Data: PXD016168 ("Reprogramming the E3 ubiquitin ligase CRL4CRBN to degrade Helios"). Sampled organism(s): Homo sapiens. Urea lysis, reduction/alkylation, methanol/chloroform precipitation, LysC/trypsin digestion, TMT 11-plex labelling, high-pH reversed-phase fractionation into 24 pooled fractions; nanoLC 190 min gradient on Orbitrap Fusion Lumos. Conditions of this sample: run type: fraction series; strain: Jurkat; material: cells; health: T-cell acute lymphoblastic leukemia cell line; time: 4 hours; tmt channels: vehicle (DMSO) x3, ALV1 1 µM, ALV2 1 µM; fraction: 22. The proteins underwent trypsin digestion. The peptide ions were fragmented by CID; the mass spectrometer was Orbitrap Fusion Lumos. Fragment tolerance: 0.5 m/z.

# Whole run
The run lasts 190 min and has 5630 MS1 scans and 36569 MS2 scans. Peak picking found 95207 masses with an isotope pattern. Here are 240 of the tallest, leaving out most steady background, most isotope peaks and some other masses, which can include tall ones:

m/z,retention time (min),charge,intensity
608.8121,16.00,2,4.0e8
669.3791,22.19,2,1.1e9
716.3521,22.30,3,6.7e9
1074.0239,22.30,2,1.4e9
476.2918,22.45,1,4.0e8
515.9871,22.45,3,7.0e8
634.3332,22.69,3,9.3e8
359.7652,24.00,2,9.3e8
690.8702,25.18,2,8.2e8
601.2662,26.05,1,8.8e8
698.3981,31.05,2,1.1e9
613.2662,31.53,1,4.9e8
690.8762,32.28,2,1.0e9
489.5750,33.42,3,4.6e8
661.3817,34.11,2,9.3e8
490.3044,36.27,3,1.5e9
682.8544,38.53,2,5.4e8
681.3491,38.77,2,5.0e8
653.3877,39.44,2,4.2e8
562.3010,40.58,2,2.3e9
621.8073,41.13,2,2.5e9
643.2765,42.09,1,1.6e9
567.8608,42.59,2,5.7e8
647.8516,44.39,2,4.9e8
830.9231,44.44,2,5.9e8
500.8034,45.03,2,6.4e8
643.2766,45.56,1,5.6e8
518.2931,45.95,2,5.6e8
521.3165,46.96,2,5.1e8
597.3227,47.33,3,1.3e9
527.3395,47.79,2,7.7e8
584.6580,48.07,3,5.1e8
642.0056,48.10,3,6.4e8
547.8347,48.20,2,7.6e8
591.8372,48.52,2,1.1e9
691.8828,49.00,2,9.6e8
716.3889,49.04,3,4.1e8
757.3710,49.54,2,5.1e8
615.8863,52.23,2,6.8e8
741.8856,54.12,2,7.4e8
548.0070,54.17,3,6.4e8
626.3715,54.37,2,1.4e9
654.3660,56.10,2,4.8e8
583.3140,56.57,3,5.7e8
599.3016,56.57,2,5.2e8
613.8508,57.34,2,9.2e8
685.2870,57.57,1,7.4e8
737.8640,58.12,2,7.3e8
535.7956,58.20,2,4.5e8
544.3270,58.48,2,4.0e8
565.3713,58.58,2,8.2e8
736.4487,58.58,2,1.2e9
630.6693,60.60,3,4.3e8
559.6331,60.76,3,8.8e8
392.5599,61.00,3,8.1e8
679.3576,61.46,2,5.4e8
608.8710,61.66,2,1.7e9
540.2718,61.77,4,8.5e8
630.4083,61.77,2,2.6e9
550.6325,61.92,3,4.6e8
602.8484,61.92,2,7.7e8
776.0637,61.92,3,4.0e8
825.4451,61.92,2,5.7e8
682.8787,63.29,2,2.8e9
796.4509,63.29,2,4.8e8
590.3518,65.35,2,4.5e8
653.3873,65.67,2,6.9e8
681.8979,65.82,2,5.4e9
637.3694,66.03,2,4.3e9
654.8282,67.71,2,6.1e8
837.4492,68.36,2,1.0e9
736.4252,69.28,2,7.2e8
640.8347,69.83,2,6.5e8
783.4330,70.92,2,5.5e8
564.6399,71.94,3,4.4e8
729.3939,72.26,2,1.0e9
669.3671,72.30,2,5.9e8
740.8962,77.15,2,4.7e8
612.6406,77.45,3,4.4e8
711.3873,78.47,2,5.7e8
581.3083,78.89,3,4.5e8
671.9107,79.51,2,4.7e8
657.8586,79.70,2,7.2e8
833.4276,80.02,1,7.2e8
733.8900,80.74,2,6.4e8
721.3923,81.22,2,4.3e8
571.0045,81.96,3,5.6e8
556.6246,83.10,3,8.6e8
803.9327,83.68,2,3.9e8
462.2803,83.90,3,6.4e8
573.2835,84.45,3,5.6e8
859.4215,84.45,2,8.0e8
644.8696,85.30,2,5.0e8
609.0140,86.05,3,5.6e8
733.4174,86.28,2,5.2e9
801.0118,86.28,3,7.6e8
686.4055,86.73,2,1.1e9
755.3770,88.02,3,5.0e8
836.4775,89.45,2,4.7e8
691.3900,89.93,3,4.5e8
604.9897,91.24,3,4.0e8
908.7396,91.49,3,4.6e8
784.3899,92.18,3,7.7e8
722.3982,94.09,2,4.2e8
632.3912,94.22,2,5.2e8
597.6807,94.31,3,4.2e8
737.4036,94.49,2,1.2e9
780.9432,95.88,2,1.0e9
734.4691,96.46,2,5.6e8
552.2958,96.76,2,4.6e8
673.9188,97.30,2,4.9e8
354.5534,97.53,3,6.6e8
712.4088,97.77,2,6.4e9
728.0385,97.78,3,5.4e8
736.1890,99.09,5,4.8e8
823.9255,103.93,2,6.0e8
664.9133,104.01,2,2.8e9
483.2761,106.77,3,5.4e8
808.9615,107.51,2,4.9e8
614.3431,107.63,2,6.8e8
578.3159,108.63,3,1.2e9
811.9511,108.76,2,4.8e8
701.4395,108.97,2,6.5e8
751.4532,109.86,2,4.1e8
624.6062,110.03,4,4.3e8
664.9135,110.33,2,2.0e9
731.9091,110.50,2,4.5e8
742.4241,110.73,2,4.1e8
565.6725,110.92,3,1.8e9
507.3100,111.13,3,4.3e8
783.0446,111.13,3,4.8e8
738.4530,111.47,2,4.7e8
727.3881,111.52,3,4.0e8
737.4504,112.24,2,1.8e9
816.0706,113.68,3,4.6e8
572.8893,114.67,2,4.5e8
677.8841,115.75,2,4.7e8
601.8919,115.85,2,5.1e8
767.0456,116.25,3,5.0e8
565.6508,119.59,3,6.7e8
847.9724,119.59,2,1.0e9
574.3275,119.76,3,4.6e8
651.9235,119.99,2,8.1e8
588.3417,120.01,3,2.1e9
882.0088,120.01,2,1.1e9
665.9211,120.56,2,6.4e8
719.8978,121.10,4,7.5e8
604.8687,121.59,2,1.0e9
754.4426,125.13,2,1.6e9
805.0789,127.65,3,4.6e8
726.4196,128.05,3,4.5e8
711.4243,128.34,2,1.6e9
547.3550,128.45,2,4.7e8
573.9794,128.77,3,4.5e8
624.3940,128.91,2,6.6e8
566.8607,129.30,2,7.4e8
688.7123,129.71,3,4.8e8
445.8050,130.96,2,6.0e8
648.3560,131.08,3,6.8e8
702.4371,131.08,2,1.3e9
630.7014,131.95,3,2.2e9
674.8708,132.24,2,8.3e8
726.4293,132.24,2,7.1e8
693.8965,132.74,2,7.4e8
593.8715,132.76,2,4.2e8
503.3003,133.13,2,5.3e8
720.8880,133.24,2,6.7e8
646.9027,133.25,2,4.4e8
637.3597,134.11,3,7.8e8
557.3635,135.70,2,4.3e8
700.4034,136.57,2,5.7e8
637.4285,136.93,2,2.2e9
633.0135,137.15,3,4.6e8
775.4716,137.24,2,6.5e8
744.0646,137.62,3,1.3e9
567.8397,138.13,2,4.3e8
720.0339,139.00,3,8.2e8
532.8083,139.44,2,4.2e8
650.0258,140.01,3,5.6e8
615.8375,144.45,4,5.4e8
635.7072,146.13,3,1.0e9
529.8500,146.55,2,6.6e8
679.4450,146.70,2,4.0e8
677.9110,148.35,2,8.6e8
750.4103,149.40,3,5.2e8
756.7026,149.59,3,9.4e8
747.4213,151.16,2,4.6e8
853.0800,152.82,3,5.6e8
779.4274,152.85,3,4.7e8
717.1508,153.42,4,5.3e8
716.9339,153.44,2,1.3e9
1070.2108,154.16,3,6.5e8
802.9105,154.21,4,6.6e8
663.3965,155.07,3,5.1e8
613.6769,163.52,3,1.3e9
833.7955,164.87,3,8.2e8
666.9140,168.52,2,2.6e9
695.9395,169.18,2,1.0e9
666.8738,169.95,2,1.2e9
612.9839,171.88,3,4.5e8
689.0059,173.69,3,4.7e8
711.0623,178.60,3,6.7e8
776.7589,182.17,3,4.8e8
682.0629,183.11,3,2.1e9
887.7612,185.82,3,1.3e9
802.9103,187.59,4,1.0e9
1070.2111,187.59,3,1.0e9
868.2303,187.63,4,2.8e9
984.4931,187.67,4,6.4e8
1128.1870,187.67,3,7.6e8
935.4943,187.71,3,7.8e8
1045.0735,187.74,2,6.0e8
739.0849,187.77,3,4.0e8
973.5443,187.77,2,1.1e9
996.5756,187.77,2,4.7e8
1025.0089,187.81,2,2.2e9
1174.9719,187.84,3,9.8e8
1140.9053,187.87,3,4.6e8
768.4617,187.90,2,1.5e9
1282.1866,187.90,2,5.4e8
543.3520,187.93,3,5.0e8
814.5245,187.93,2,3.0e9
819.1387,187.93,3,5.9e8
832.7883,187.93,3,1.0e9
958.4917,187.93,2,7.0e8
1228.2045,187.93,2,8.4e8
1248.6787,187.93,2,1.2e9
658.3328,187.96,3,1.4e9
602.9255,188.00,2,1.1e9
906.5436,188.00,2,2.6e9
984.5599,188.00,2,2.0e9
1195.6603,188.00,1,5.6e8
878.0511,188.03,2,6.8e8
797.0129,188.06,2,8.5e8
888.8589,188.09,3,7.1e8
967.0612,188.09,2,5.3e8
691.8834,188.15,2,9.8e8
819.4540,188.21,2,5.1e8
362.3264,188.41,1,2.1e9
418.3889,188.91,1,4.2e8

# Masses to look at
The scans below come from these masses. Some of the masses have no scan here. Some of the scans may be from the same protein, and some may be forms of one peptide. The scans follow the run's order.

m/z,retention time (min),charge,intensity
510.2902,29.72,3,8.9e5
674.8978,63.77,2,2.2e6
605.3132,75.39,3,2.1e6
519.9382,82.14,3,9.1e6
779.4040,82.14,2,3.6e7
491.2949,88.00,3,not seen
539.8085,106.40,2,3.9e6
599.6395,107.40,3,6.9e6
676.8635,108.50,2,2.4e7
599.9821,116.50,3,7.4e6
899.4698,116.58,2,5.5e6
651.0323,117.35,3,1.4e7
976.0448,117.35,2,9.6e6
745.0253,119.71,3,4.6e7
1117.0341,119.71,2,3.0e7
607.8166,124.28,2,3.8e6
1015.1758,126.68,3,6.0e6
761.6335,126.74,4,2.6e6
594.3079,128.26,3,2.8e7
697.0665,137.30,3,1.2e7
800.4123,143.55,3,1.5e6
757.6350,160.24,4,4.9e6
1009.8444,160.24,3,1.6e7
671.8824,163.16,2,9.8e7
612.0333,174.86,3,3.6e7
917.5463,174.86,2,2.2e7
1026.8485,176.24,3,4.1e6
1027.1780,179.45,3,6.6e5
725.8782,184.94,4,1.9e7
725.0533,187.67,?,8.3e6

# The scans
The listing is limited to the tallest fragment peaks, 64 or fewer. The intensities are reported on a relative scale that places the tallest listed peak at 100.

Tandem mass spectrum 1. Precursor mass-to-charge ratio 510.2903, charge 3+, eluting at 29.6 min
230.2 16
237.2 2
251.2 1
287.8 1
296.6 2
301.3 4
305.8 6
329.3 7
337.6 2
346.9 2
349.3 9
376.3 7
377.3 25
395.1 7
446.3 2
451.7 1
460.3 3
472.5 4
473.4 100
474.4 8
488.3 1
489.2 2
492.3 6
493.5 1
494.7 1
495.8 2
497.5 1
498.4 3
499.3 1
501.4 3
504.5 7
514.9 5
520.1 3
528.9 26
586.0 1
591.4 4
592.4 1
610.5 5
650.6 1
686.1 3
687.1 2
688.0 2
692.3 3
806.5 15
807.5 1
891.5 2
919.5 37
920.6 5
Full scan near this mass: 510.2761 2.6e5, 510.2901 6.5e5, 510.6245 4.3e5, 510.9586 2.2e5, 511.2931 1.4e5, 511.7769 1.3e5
Potential peptides:
1. (+229.16)-ETMTNLHPK(+229.16) (99%)
Fragment ions: 473.4 is y2+, 919.5 is b6+, 528.9 is b7++, 806.5 is b5+, 474.4 is y2+ iso1, 376.3 is y1+, 305.8 is y3++, 610.5 is y3+, 591.4 is b3+, 460.3 is b2+, 692.3 is b4+, 346.9 is b4++, 807.5 is b5+ iso1

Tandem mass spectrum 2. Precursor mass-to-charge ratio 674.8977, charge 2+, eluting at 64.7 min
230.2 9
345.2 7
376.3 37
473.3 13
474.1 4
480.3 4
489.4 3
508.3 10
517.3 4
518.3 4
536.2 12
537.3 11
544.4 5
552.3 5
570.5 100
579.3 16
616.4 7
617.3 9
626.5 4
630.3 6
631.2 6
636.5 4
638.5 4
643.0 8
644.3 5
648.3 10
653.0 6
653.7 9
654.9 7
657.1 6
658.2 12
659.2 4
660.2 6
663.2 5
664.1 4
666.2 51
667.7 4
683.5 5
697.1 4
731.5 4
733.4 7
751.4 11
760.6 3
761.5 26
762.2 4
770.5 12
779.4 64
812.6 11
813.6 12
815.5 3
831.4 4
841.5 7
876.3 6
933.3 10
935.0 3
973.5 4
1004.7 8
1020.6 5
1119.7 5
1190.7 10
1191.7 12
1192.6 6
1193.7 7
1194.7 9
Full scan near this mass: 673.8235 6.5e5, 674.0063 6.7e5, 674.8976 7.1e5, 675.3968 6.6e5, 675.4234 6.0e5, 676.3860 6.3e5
Potential peptides:
1. (+229.16)-DYASLPPK(+229.16) (99%)
Fragment ions: 570.5 is y3+, 779.4 is b5+, 666.2 is precursor-H2O++, 376.3 is y1+, 761.5 is b5-H2O+, 579.3 is b3+, 473.3 is y2+, 770.5 is y5+, 751.4 is a5+, 648.3 is b4-H2O+, 508.3 is b2+, 1004.7 is y7+, 345.2 is b1+, 841.5 is y6+, 552.3 is y3-H2O+, 683.5 is y4+, 480.3 is a2+, 973.5 is b7+

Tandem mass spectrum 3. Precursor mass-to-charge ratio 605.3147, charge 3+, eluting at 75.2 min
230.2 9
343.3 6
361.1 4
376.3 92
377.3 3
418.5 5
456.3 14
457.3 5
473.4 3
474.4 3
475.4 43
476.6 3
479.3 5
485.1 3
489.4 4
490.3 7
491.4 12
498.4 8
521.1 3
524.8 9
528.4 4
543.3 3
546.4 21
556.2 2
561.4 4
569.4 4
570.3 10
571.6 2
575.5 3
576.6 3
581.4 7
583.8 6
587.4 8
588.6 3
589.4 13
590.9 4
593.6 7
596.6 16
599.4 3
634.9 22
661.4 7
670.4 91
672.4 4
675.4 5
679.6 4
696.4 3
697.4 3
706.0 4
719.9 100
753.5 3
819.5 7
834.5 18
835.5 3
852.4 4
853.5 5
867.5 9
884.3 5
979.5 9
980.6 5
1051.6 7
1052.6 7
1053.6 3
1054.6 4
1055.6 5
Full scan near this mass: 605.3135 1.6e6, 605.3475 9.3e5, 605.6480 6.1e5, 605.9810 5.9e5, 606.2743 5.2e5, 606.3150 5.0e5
Potential peptides:
1. (+229.16)-LISEM(+15.99)C(+57.02)C(+57.02)EAVK(+229.16) (99%)
Fragment ions: 719.9 is b10++, 376.3 is y1+, 670.4 is b9++, 475.4 is y2+, 634.9 is b8++, 546.4 is y3+, 456.3 is b2+, 570.3 is b7++, 979.5 is b6+, 498.4 is y6++, 819.5 is b5+, 343.3 is b1+, 675.4 is y4+, 457.3 is b2+ iso1, 980.6 is b6+ iso1, 528.4 is y3-H2O+, 672.4 is b4+, 476.6 is y2+ iso1, 543.3 is b3+, 377.3 is y1+ iso1

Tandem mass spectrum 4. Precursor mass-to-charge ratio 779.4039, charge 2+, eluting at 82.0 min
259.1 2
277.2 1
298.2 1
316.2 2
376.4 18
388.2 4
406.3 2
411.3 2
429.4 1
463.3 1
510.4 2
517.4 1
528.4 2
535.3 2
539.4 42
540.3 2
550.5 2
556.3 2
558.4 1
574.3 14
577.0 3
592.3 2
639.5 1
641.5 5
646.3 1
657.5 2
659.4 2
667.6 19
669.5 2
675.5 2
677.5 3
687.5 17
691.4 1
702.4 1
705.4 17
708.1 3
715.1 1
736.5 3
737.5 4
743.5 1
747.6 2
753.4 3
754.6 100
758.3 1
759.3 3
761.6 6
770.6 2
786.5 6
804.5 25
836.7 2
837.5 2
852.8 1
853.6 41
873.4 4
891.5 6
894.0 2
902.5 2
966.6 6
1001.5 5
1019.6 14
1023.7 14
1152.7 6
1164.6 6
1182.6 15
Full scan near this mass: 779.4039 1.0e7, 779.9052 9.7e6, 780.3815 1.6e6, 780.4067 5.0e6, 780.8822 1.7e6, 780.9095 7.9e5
Potential peptides:
1. EFEEGLVSQYK(+229.16) (99%)
Fragment ions: 754.6 is y4+, 539.4 is y2+, 853.6 is y5+, 804.5 is b7+, 667.6 is y3+, 376.4 is y1+, 687.5 is b6-H2O+, 705.4 is b6+, 1182.6 is b10+, 574.3 is b5-H2O+, 1023.7 is y7+, 1019.6 is b9+, 891.5 is b8+, 786.5 is b7-H2O+, 966.6 is y6+, 1152.7 is y8+, 1164.6 is b10-H2O+, 1001.5 is b9-H2O+, 641.5 is y9++, 873.4 is b8-H2O+, 388.2 is b3-H2O+, 737.5 is y4-NH3+, 677.5 is a6+, 736.5 is y4-H2O+, 577.0 is y8++, 770.6 is precursor-H2O++, 259.1 is b2-H2O+, 406.3 is b3+, 540.3 is y2+ iso1, 592.3 is b5+

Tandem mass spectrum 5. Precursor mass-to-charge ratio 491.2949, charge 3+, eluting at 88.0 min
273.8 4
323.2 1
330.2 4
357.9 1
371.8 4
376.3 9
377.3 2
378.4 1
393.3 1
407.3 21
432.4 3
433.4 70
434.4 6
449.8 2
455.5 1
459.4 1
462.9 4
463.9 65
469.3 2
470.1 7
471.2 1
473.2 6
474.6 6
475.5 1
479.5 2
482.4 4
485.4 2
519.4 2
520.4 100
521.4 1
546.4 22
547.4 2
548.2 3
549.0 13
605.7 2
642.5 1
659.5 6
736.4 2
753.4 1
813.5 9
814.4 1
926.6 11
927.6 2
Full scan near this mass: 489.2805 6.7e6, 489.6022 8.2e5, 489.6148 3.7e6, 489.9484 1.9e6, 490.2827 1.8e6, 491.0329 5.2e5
Potential peptides:
1. (+229.16)-TGC(+57.02)PPALLGK(+229.16) (99%)
Fragment ions: 520.4 is b8++ or a3+, 433.4 is y2+, 463.9 is b7++, 546.4 is y3+, 407.3 is b6++, 549.0 is b9++, 926.6 is b7+, 813.5 is b6+, 376.3 is y1+, 659.5 is y4+, 434.4 is y2+ iso1, 371.8 is b5++, 330.2 is y4++, 273.8 is y3++, 462.9 is y7++, 548.2 is b3+, 547.4 is y3+ iso1, 485.4 is precursor-H2O+++, 927.6 is b7+ iso1, 377.3 is y1+ iso1, 814.4 is b6+ iso1

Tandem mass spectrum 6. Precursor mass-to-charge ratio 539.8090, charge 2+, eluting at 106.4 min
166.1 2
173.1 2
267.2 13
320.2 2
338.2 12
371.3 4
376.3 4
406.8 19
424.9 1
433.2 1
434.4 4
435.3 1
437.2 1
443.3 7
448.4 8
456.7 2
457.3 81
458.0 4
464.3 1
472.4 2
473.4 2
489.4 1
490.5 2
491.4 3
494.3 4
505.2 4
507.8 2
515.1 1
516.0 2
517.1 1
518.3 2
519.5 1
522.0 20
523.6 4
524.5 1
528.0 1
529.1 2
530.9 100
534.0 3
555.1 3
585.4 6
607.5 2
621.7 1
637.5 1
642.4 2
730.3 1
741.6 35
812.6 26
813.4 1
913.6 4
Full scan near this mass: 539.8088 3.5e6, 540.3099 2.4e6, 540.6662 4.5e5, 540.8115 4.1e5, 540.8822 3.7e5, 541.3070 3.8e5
Potential peptides:
1. (+229.16)-QNIGVATF (99%)
Fragment ions: 530.9 is precursor-H2O++, 741.6 is b5+, 812.6 is b6+, 267.2 is y2+, 338.2 is y3+, 585.4 is b3+, 494.3 is y5+, 913.6 is b7+, 642.4 is b4+, 472.4 is b2+, 607.5 is y6+, 320.2 is y3-H2O+, 166.1 is y1+, 813.4 is b6+ iso1

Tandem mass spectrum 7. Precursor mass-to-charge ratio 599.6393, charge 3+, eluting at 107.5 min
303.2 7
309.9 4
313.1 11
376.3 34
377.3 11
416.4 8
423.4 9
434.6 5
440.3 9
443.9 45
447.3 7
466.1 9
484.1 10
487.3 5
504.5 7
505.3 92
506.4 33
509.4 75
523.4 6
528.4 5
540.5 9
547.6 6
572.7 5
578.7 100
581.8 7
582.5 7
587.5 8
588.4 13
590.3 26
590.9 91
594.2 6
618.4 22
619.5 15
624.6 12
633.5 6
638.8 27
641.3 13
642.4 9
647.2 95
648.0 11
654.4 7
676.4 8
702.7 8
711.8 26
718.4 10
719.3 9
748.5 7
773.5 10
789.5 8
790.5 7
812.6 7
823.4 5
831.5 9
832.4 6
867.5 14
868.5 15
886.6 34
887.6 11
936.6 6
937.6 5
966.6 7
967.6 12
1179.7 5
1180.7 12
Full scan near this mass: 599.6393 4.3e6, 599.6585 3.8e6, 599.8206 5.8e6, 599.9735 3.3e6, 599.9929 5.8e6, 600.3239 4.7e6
Potential peptides:
1. (+229.16)-TFYPEVLMM(+15.99)HQR (70%)
2. (+229.16)-TFYPEVLM(+15.99)MHQR (20%)
Fragment ions (best match): 578.7 is y9++, 867.5 is b5+, 641.3 is b3+, 718.4 is y5+, 440.3 is y3+, 831.5 is y6+, 540.5 is b7++, 466.1 is y7++, 416.4 is y6++, 587.5 is y4+, 966.6 is b6+, 832.4 is y6+ iso1

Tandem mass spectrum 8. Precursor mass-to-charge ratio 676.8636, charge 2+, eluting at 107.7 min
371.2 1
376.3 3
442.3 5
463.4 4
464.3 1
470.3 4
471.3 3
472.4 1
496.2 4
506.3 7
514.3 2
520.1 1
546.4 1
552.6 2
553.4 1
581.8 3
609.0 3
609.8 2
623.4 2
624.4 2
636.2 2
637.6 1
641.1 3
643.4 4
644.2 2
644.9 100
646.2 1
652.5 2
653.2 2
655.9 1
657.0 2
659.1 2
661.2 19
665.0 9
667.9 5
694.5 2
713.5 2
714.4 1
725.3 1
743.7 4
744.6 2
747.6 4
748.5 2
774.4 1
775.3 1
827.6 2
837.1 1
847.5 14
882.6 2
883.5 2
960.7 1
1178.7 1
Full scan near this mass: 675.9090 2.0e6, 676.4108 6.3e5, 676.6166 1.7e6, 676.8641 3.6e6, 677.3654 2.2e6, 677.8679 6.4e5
Potential peptides: unknown

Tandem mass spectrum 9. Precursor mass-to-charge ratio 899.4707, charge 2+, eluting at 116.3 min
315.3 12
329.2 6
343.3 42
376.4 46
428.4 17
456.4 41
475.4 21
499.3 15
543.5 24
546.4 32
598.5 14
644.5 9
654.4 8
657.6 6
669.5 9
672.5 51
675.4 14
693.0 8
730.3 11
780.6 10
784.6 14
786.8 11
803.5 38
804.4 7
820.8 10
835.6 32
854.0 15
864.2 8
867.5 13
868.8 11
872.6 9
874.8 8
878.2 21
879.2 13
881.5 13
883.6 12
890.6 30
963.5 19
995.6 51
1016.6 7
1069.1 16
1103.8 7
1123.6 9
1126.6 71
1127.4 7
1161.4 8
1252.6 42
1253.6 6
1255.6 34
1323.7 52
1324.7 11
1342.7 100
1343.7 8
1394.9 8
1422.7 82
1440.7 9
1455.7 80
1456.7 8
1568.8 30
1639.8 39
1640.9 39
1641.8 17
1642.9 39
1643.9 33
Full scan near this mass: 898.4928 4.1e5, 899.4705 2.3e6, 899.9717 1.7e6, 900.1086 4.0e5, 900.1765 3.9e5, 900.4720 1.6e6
Against scan 3, the neutral mass is about 16.00 Da lighter. Shared peaks include scan 3's b1+, b2+, b3+, b4+, y1+, y2+, y3+ and y4+. Moved by the same mass: scan 3's b5+ to 803.5, b6+ to 963.5.
Potential peptides:
1. (+229.16)-LISEMC(+57.02)C(+57.02)EAVK(+229.16) (99%)
Fragment ions: 1342.7 is y9+, 1422.7 is b10+, 1455.7 is y10+, 1126.6 is y7+, 1323.7 is b9+, 672.5 is b4+, 995.6 is y6+, 376.4 is y1+, 343.3 is b1+, 1252.6 is b8+, 456.4 is b2+, 803.5 is b5+, 1255.6 is y8+, 546.4 is y3+, 835.6 is y5+, 890.6 is precursor-H2O++, 543.5 is b3+, 475.4 is y2+, 963.5 is b6+, 428.4 is a2+, 675.4 is y4+, 315.3 is a1+, 1123.6 is b7+, 644.5 is a4+, 1343.7 is y9+ iso1, 654.4 is b4-H2O+, 1456.7 is y10+ iso1, 804.4 is b5+ iso1, 1127.4 is y7+ iso1, 657.6 is y4-H2O+, 1253.6 is b8+ iso1

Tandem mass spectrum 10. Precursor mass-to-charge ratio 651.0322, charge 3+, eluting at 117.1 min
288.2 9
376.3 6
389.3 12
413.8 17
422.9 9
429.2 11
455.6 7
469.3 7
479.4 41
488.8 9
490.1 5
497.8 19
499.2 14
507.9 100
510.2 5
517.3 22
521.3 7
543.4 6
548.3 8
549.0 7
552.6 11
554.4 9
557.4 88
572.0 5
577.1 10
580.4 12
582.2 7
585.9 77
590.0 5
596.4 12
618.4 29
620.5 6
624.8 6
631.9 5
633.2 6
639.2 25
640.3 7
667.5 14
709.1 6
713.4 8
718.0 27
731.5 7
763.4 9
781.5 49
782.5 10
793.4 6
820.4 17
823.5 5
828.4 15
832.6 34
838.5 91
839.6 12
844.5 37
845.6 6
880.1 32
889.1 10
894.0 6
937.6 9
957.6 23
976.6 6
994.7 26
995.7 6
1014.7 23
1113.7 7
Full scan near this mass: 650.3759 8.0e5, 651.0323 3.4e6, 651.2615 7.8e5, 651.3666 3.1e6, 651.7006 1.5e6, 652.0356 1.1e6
Potential peptides:
1. (+229.16)-VNNSSLIGVGYTQTLR (99%)
Fragment ions: 507.9 is b8++, 838.5 is y7+, 557.4 is b3+ or b9++, 585.9 is b10++, 781.5 is y6+, 479.4 is b7++, 844.5 is b6+, 832.6 is b14++, 880.1 is b15-H2O++, 618.4 is y5+, 718.0 is b12++, 994.7 is y9+, 1014.7 is b8+, 957.6 is b7+, 517.3 is y4+, 497.8 is y9++, 820.4 is y7-H2O+, 667.5 is b11++, 389.3 is y3+, 839.6 is y7+ iso1, 889.1 is b15++, 782.5 is y6+ iso1, 577.1 is b10-H2O++, 937.6 is y8+, 763.4 is y6-H2O+, 554.4 is y10++, 288.2 is y2+, 488.8 is y9-H2O++, 713.4 is b5-H2O+, 469.3 is y8++, 731.5 is b5+, 1113.7 is b9+, 845.6 is b6+ iso1, 976.6 is y9-H2O+, 709.1 is b12-H2O++, 995.7 is y9+ iso1, 823.5 is b14-H2O++

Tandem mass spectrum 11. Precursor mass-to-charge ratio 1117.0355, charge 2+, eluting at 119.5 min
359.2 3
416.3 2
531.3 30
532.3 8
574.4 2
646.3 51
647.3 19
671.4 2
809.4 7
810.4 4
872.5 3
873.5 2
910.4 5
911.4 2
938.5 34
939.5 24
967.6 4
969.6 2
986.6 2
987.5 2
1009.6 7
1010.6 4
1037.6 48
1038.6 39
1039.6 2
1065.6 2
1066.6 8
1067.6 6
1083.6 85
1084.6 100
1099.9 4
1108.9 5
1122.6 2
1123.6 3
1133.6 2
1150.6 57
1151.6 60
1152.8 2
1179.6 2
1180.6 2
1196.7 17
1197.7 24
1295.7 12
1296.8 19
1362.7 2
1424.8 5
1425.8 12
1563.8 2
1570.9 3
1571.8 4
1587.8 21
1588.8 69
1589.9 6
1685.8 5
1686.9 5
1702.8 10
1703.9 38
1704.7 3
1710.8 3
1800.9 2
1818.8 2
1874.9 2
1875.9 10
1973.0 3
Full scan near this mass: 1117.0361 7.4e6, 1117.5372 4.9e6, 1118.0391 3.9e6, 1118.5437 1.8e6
Potential peptides:
1. (+229.16)-EGDDYEVIPNSNFYVSR (99%)
Fragment ions: 1083.6 is y9+, 1150.6 is b8+, 646.3 is b4+, 1037.6 is b7+, 1038.6 is b7+ iso1, 938.5 is b6+, 531.3 is b3+, 939.5 is b6+ iso1, 1587.8 is y13+, 647.3 is b4+ iso1, 1196.7 is y10+, 1295.7 is y11+, 1702.8 is y14+, 1066.6 is y9-NH3+, 532.3 is b3+ iso1, 809.4 is b5+, 1009.6 is a7+, 1067.6 is y9-NH3+ iso1, 1424.8 is y12+, 1685.8 is y14-NH3+, 1686.9 is y14-NH3+ iso1, 910.4 is a6+, 810.4 is b5+ iso1, 872.5 is y7+, 359.2 is b1+, 1570.9 is y13-NH3+, 986.6 is y8+, 1800.9 is y15-NH3+, 873.5 is y7+ iso1, 1065.6 is y9-H2O+, 1874.9 is y16+, 671.4 is y5+, 416.3 is b2+, 969.6 is y8-NH3+, 1122.6 is a8+, 1179.6 is y10-NH3+

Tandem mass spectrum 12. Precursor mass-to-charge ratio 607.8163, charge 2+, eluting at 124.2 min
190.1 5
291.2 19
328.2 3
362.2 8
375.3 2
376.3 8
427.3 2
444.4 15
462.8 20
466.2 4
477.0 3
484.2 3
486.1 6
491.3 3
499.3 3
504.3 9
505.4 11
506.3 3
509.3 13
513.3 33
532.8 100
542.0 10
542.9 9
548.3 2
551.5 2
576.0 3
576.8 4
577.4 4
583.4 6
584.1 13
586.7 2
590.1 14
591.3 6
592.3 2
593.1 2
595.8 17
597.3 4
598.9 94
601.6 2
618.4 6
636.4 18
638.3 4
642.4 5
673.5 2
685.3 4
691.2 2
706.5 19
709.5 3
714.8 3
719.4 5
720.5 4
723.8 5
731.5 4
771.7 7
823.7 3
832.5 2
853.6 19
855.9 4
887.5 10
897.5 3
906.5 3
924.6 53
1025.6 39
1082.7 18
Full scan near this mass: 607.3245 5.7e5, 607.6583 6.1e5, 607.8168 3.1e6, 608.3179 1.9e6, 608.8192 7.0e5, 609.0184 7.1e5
Potential peptides:
1. (+229.16)-YLAEFATGN (99%)
Fragment ions: 598.9 is precursor-H2O++, 924.6 is b6+, 1025.6 is b7+, 853.6 is b5+, 291.2 is y3+, 706.5 is b4+, 1082.7 is b8+, 509.3 is y5+, 362.2 is y4+, 190.1 is y2+, 638.3 is y6+, 577.4 is b3+, 906.5 is b6-H2O+, 491.3 is y5-H2O+, 709.5 is y7+

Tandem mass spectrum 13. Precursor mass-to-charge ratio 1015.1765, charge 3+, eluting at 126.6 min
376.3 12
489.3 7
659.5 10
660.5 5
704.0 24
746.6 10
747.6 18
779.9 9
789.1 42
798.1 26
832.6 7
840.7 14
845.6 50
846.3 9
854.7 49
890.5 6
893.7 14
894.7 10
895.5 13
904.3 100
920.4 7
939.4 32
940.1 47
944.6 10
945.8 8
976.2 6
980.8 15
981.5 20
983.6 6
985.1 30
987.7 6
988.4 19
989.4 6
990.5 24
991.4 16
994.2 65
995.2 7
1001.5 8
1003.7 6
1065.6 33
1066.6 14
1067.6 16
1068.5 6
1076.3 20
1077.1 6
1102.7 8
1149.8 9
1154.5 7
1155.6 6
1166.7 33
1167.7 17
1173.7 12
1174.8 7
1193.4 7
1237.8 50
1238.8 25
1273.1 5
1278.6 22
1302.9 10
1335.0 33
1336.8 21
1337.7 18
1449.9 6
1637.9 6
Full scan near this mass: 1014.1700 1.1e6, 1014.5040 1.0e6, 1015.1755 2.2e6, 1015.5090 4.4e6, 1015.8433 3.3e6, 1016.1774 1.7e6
Potential peptides:
1. (+229.16)-DSVTC(+57.02)AGFSHDSTLVATGDM(+15.99)SGLLK(+229.16) (99%)
Fragment ions: 904.3 is b15++, 1237.8 is y10+, 845.6 is b14-H2O++, 854.7 is b14++, 789.1 is b13-H2O++, 1335.0 is b24++, 1166.7 is y9+, 1065.6 is y8+, 939.4 is b16++, 798.1 is b13++, 1238.8 is y10+ iso1, 704.0 is b11++, 990.5 is b17++ or y7-H2O+, 1336.8 is y11+, 1076.3 is b19++, 747.6 is b12++, 1337.7 is y11+ iso1, 1167.7 is y9+ iso1, 1067.6 is b8+, 1066.6 is y8+ iso1, 893.7 is y6+, 376.3 is y1+, 659.5 is y4+, 746.6 is y5+, 894.7 is y6+ iso1, 1149.8 is b20++, 1193.4 is b21++, 920.4 is b7+, 1154.5 is b9+, 1637.9 is y14+, 1068.5 is b8+ iso1, 1449.9 is y12+, 1155.6 is b9+ iso1, 660.5 is y4+ iso1

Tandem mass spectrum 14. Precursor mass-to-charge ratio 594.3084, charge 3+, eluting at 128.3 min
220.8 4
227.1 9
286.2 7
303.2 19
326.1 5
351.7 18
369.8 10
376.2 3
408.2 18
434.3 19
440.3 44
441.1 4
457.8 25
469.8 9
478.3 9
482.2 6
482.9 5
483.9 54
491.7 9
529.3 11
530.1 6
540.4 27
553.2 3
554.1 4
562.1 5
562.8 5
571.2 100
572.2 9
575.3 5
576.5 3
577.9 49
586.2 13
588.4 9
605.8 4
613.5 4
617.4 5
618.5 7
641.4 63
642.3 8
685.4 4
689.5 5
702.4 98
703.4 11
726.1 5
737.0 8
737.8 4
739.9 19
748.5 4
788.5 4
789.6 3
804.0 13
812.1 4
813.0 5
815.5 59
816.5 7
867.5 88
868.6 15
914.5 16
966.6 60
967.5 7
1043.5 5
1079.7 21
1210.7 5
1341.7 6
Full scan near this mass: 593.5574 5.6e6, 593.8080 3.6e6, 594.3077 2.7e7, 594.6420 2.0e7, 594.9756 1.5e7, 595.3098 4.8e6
Potential peptides:
1. (+229.16)-TFYPEVLMMHQR (99%)
Fragment ions: 571.2 is y4+ or y9++, 702.4 is y5+, 867.5 is b5+, 641.4 is b3+, 966.6 is b6+, 815.5 is y6+, 483.9 is b6++, 440.3 is y3+, 540.4 is b7++, 457.8 is y7++, 1079.7 is b7+, 434.3 is b5++, 739.9 is b10++, 303.2 is y2+, 408.2 is y6++, 351.7 is y5++, 914.5 is y7+, 868.6 is b5+ iso1, 804.0 is b11++, 703.4 is y5+ iso1, 369.8 is b4++, 588.4 is precursor-H2O+++, 478.3 is b2+, 642.3 is b3+ iso1, 816.5 is y6+ iso1, 967.5 is b6+ iso1, 1341.7 is b9+, 1210.7 is b8+, 726.1 is y11++, 1043.5 is y8+, 685.4 is y5-NH3+, 613.5 is a3+, 605.8 is b8++, 220.8 is y3++, 441.1 is y3+ iso1

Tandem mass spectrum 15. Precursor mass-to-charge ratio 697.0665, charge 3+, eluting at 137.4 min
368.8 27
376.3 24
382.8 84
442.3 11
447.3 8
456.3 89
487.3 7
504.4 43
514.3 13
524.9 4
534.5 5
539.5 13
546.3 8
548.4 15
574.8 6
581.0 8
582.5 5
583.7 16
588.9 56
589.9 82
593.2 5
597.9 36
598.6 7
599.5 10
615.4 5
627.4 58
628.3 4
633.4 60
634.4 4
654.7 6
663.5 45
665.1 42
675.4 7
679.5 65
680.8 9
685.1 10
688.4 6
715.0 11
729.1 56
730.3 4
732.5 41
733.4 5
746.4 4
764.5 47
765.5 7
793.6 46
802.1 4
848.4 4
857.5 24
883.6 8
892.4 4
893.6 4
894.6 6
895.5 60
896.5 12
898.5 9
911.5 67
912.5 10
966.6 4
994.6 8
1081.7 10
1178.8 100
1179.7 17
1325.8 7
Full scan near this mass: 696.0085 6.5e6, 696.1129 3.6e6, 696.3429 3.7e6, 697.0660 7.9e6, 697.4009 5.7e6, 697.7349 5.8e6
Potential peptides:
1. (+229.16)-VANLHFPSVYVEQK(+229.16) (99%)
Fragment ions: 1178.8 is y8+, 456.3 is b6++, 382.8 is b5++, 589.9 is y8++, 911.5 is b6+, 679.5 is b10++, 633.4 is y3+, 895.5 is y5+, 627.4 is b4+, 729.1 is b11++, 588.9 is b9-H2O++, 764.5 is b5+, 793.6 is b12++, 663.5 is y9++, 504.4 is y2+, 732.5 is y4+, 597.9 is b9++, 376.3 is y1+, 857.5 is b13++, 1179.7 is y8+ iso1, 548.4 is b8++, 539.5 is b8-H2O++, 514.3 is b3+, 896.5 is y5+ iso1, 912.5 is b6+ iso1, 599.5 is a4+, 1081.7 is y7+, 883.6 is a6+, 994.6 is y6+, 581.0 is y8-H2O++, 765.5 is b5+ iso1, 487.3 is y2-NH3+, 1325.8 is y9+, 894.6 is b6-NH3+, 733.4 is y4+ iso1, 615.4 is y3-H2O+, 634.4 is y3+ iso1, 628.3 is b4+ iso1, 746.4 is b5-H2O+

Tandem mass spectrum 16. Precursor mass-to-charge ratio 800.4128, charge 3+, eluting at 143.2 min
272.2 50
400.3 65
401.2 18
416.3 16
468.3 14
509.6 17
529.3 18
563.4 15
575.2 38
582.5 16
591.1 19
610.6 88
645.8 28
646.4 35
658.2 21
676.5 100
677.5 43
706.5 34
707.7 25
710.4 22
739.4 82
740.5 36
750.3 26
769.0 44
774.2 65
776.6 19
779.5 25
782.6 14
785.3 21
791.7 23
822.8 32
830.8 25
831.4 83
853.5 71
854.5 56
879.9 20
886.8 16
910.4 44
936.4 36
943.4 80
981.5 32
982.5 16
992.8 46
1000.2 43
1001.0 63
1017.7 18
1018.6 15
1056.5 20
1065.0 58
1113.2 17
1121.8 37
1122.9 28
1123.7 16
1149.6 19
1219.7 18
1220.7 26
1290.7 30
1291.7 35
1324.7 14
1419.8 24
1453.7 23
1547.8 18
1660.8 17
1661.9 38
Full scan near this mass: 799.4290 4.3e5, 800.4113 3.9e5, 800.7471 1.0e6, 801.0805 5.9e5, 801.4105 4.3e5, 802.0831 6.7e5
Potential peptides:
1. (+229.16)-VAYIPDEMAAQQNPLQQ(+0.98)PR (80%)
2. (+229.16)-VAYIPDEMAAQQNPLQ(+0.98)QPR (15%)
Fragment ions (best match): 676.5 is b4+, 610.6 is b9++, 739.4 is y6+, 853.5 is y7+, 774.2 is b12++, 400.3 is b2+, 1065.0 is b17++, 272.2 is y2+, 677.5 is b4+ iso1, 1000.2 is b16++, 936.4 is b15++, 740.5 is y6+ iso1, 981.5 is y8+, 1290.7 is b10+, 645.8 is b10++, 830.8 is b13++, 879.9 is b14++, 591.1 is y10++, 401.2 is y3+, 1017.7 is b7+, 1219.7 is b9+, 529.3 is y4+, 1113.2 is b18++, 1660.8 is b13+, 982.5 is y8+ iso1, 563.4 is b3+, 1018.6 is b7+ iso1

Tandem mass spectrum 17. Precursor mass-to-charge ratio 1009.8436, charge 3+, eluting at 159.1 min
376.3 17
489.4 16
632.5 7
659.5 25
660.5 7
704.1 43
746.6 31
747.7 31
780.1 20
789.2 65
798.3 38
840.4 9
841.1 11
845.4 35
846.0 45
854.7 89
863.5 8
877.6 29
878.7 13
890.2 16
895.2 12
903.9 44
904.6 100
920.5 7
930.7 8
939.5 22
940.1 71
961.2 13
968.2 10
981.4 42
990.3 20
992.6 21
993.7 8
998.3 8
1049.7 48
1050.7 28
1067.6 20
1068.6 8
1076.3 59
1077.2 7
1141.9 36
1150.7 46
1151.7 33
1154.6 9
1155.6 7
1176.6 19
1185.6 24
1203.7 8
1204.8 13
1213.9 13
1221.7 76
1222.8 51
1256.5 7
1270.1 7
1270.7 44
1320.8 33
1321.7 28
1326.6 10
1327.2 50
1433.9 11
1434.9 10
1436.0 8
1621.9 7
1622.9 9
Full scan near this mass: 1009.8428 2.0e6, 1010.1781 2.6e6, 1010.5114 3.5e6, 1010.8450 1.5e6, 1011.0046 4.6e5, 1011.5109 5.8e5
Compared with scan 13, the neutral mass is about 16.00 Da lighter. Recurring here: that scan's b13++, b14++, b15++, b16++, b19++, y1+, y4+ and y5+. Moved by the same mass, divided by the ion's charge: scan 13's b20++ to 1141.9, b24++ to 1326.6, y6+ to 877.6, y8+ to 1049.7, y9+ to 1150.7.
Potential peptides:
1. (+229.16)-DSVTC(+57.02)AGFSHDSTLVATGDMSGLLK(+229.16) (99%)
Fragment ions: 854.7 is b14++, 1221.7 is y10+, 1076.3 is b19++, 1222.8 is y10+ iso1, 1049.7 is y8+, 1150.7 is y9+, 903.9 is b15++, 981.4 is y17++, 798.3 is b13++, 1141.9 is b20++, 845.4 is b6-H2O+ or b14-H2O++, 1320.8 is y11+, 1151.7 is y9+ iso1, 746.6 is y5+, 877.6 is y6+, 1050.7 is y8+ iso1, 1321.7 is y11+ iso1, 659.5 is y4+, 939.5 is b16++, 992.6 is y7+, 990.3 is b17++, 1067.6 is b8+, 376.3 is y1+, 489.4 is y2+, 1204.8 is b22-H2O++ or y10-NH3+, 878.7 is y6+ iso1, 1213.9 is b22++, 895.2 is b15-H2O++ or y24+++, 1433.9 is y12+, 1434.9 is y12+ iso1, 1326.6 is b24++, 1154.6 is b9+, 863.5 is b6+, 1068.6 is b8+ iso1, 993.7 is y7+ iso1, 930.7 is b16-H2O++, 1203.7 is y10-H2O+, 1155.6 is b9+ iso1, 660.5 is y4+ iso1, 632.5 is b4+, 1270.1 is b23++, 1621.9 is y14+, 920.5 is b7+

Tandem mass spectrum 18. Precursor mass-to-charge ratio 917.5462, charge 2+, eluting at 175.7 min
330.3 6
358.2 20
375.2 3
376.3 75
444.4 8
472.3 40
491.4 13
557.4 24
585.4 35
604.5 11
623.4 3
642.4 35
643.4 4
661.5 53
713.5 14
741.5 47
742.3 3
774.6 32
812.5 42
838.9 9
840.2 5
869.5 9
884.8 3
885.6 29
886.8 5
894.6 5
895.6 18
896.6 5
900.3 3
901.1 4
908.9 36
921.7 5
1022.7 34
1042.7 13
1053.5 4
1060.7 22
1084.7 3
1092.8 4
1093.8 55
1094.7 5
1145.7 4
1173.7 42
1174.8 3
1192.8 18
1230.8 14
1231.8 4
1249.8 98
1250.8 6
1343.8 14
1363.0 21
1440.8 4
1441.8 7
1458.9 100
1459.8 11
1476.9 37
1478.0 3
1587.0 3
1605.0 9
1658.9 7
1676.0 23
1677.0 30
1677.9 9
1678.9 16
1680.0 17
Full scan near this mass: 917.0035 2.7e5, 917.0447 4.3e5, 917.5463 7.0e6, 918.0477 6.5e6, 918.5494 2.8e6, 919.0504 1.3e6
Relative to scan 6, this peptide measures about 755.47 Da heavier. The peaks in common include scan 6's b2+, b3+, b4+, b5+ and b6+. Shifted by that mass: that scan's y1+ to 921.7 (y6+ here), y2+ to 1022.7 (y7+ here), y3+ to 1093.8 (y8+ here), y5+ to 1249.8 (y10+ here), y6+ to 1363.0 (y11+ here).
Potential peptides:
1. (+229.16)-QNIGVATFIGLDK(+229.16) (99%)
Fragment ions: 1458.9 is b12+, 1249.8 is y10+, 376.3 is y1+, 1093.8 is y8+, 661.5 is y4+, 741.5 is b5+, 1173.7 is b9+, 812.5 is b6+, 472.3 is b2+, 1476.9 is y12+, 908.9 is precursor-H2O++, 642.4 is b4+, 585.4 is b3+, 1022.7 is y7+, 774.6 is y5+, 885.6 is a7+, 557.4 is a3+, 1060.7 is b8+, 1363.0 is y11+, 358.2 is b1+, 1192.8 is y9+, 895.6 is b7-H2O+, 1230.8 is b10+, 713.5 is a5+, 1343.8 is b11+, 1042.7 is b8-H2O+, 491.4 is y2+, 1459.8 is b12+ iso1, 604.5 is y3+, 444.4 is a2+, 1441.8 is b12-NH3+, 1250.8 is y10+ iso1, 330.3 is a1+, 1094.7 is y8+ iso1, 921.7 is y6+, 1440.8 is b12-H2O+, 1145.7 is a9+, 1478.0 is y12+ iso1, 742.3 is b5+ iso1

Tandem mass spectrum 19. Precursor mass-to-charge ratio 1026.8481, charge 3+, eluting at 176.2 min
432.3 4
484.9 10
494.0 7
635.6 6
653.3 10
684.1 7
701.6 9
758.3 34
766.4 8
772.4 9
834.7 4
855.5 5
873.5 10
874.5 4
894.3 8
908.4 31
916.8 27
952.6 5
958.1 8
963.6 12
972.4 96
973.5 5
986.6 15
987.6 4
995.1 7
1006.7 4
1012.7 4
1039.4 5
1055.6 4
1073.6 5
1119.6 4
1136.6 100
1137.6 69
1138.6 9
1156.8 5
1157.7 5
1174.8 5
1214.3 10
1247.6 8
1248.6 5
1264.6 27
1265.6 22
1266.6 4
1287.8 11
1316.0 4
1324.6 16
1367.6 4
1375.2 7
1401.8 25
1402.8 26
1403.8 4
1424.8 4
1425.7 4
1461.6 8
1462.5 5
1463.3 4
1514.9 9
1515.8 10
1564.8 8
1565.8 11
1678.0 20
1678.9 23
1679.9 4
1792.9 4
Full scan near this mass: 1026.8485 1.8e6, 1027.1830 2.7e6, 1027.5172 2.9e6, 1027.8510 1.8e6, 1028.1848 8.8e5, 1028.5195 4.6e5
Potential peptides:
1. (+229.16)-TTPNETISTLNLYHQPSWIFC(+57.02)NGR (99%)
Fragment ions: 1136.6 is y9+, 972.4 is b15++, 1137.6 is y9+ iso1, 758.3 is b12++, 908.4 is b14++, 916.8 is y23+++, 1264.6 is y10+, 1401.8 is b11+ or y11+, 1678.9 is b13+ iso1, 1265.6 is y10+ iso1, 1678.0 is b13+, 986.6 is b7+, 1287.8 is b10+, 653.3 is y5+, 873.5 is b6+, 1515.8 is b12+ iso1, 1514.9 is b12+, 701.6 is y11++ or b11++, 772.4 is b5+, 1564.8 is y12+, 1247.6 is y10-NH3+, 766.4 is y6+, 1248.6 is y10-NH3+ iso1, 952.6 is y7+, 1073.6 is b8+, 1039.4 is y8+, 855.5 is b6-H2O+, 1174.8 is b9+, 987.6 is b7+ iso1, 432.3 is b2+, 1119.6 is y9-NH3+, 874.5 is b6+ iso1

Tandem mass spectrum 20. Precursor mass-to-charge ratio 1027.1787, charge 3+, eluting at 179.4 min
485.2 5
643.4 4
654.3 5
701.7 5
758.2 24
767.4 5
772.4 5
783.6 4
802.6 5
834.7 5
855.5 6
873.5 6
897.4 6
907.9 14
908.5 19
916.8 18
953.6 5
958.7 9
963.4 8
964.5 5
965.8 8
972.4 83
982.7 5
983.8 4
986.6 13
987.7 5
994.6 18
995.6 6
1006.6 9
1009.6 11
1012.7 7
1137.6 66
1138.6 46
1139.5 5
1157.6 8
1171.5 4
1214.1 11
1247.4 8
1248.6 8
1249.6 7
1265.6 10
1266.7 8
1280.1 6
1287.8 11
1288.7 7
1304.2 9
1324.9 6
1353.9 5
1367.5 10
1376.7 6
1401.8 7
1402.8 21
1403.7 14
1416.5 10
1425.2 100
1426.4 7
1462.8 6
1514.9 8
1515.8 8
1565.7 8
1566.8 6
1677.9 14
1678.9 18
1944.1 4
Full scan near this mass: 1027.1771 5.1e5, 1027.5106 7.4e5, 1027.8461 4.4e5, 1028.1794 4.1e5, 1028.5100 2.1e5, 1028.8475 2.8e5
Against scan 19, the neutral mass is about 0.99 Da heavier. Shared peaks include scan 19's b5+, b6+, b7+, b10+, b12+, b12++, b13+ and b15++.
Potential peptides:
1. (+229.16)-TTPNETISTLNLYHQPSWIFC(+57.02)N(+0.98)GR (85%)
Fragment ions: 972.4 is b15++, 1137.6 is y9+, 1138.6 is y9+ iso1, 758.2 is b12++, 1402.8 is y11+, 1678.9 is y13+, 1677.9 is b13+, 1403.7 is y11+ iso1, 907.9 is b14++, 986.6 is b7+, 1287.8 is b10+, 1367.5 is b21++, 1265.6 is y10+, 958.7 is a7+, 1565.7 is y12+, 1266.7 is y10+ iso1, 1248.6 is y10-NH3+, 1515.8 is b12+ iso1, 1514.9 is b12+, 1401.8 is b11+, 1288.7 is b10+ iso1, 1249.6 is y10-NH3+ iso1, 855.5 is b6-H2O+, 1324.9 is y22++, 873.5 is b6+, 1566.8 is y12+ iso1, 767.4 is y6+, 772.4 is b5+, 654.3 is y5+, 987.7 is b7+ iso1, 643.4 is b4+, 783.6 is y12++

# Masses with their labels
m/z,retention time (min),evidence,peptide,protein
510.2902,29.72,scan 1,(+229.16)-ETMTNLHPK(+229.16),TYW3
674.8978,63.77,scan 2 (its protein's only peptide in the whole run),(+229.16)-DYASLPPK(+229.16),DNMBP (rests on one peptide)
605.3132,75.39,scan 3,(+229.16)-LISEM(+15.99)C(+57.02)C(+57.02)EAVK(+229.16),NOC3L
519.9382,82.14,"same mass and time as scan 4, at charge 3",EFEEGLVSQYK(+229.16),NOC3L
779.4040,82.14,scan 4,EFEEGLVSQYK(+229.16),NOC3L
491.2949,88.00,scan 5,(+229.16)-TGC(+57.02)PPALLGK(+229.16),ZNF217
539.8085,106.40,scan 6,(+229.16)-QNIGVATF,SMC4
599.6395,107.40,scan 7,(+229.16)-TFYPEVLMM(+15.99)HQR (site uncertain),ZNF217
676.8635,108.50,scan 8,unlabelled,-
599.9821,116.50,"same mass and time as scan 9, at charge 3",(+229.16)-LISEMC(+57.02)C(+57.02)EAVK(+229.16),NOC3L
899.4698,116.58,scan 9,(+229.16)-LISEMC(+57.02)C(+57.02)EAVK(+229.16),NOC3L
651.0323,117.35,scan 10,(+229.16)-VNNSSLIGVGYTQTLR,VDAC2
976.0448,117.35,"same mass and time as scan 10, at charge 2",(+229.16)-VNNSSLIGVGYTQTLR,VDAC2
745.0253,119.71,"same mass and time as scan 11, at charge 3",(+229.16)-EGDDYEVIPNSNFYVSR,SMC4
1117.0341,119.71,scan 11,(+229.16)-EGDDYEVIPNSNFYVSR,SMC4
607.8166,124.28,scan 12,(+229.16)-YLAEFATGN,YWHAE
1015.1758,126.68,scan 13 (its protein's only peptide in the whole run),(+229.16)-DSVTC(+57.02)AGFSHDSTLVATGDM(+15.99)SGLLK(+229.16),AAMP (rests on one peptide)
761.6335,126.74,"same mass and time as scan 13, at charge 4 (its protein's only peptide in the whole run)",(+229.16)-DSVTC(+57.02)AGFSHDSTLVATGDM(+15.99)SGLLK(+229.16),AAMP (rests on one peptide)
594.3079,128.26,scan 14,(+229.16)-TFYPEVLMMHQR,ZNF217
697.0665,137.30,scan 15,(+229.16)-VANLHFPSVYVEQK(+229.16),SAMD9
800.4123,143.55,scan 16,(+229.16)-VAYIPDEMAAQQNPLQQ(+0.98)PR (site uncertain),IGF2BP3
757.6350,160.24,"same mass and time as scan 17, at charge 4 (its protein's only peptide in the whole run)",(+229.16)-DSVTC(+57.02)AGFSHDSTLVATGDMSGLLK(+229.16),AAMP (rests on one peptide)
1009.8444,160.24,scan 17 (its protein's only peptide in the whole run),(+229.16)-DSVTC(+57.02)AGFSHDSTLVATGDMSGLLK(+229.16),AAMP (rests on one peptide)
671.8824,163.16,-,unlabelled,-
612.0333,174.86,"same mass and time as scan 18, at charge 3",(+229.16)-QNIGVATFIGLDK(+229.16),SMC4
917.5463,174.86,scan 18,(+229.16)-QNIGVATFIGLDK(+229.16),SMC4
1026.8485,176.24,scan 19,(+229.16)-TTPNETISTLNLYHQPSWIFC(+57.02)NGR,SAMD9
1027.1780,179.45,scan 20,(+229.16)-TTPNETISTLNLYHQPSWIFC(+57.02)N(+0.98)GR,SAMD9
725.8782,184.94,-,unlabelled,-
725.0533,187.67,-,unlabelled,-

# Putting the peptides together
- Scans 3, 4 and 9: 2 peptides of Nucleolar complex protein 3 homolog (NOC3L, Q8WTT2). These scans cover residues 296-306 and 376-386 of its 800 residues.
- Scans 5, 7 and 14: 2 peptides of Zinc finger protein 217 (ZNF217, O75362). These scans cover residues 719-730 and 754-763 of its 1048 residues.
- Scans 6, 11 and 18: 3 peptides of Structural maintenance of chromosomes protein 4 (SMC4, Q9NTJ3). These scans cover residues 171-187 and 661-673 of its 1288 residues.
- Scans 15, 19 and 20: 2 peptides of Sterile alpha motif domain-containing protein 9 (SAMD9, Q5K651). These scans cover residues 460-497 of its 1589 residues.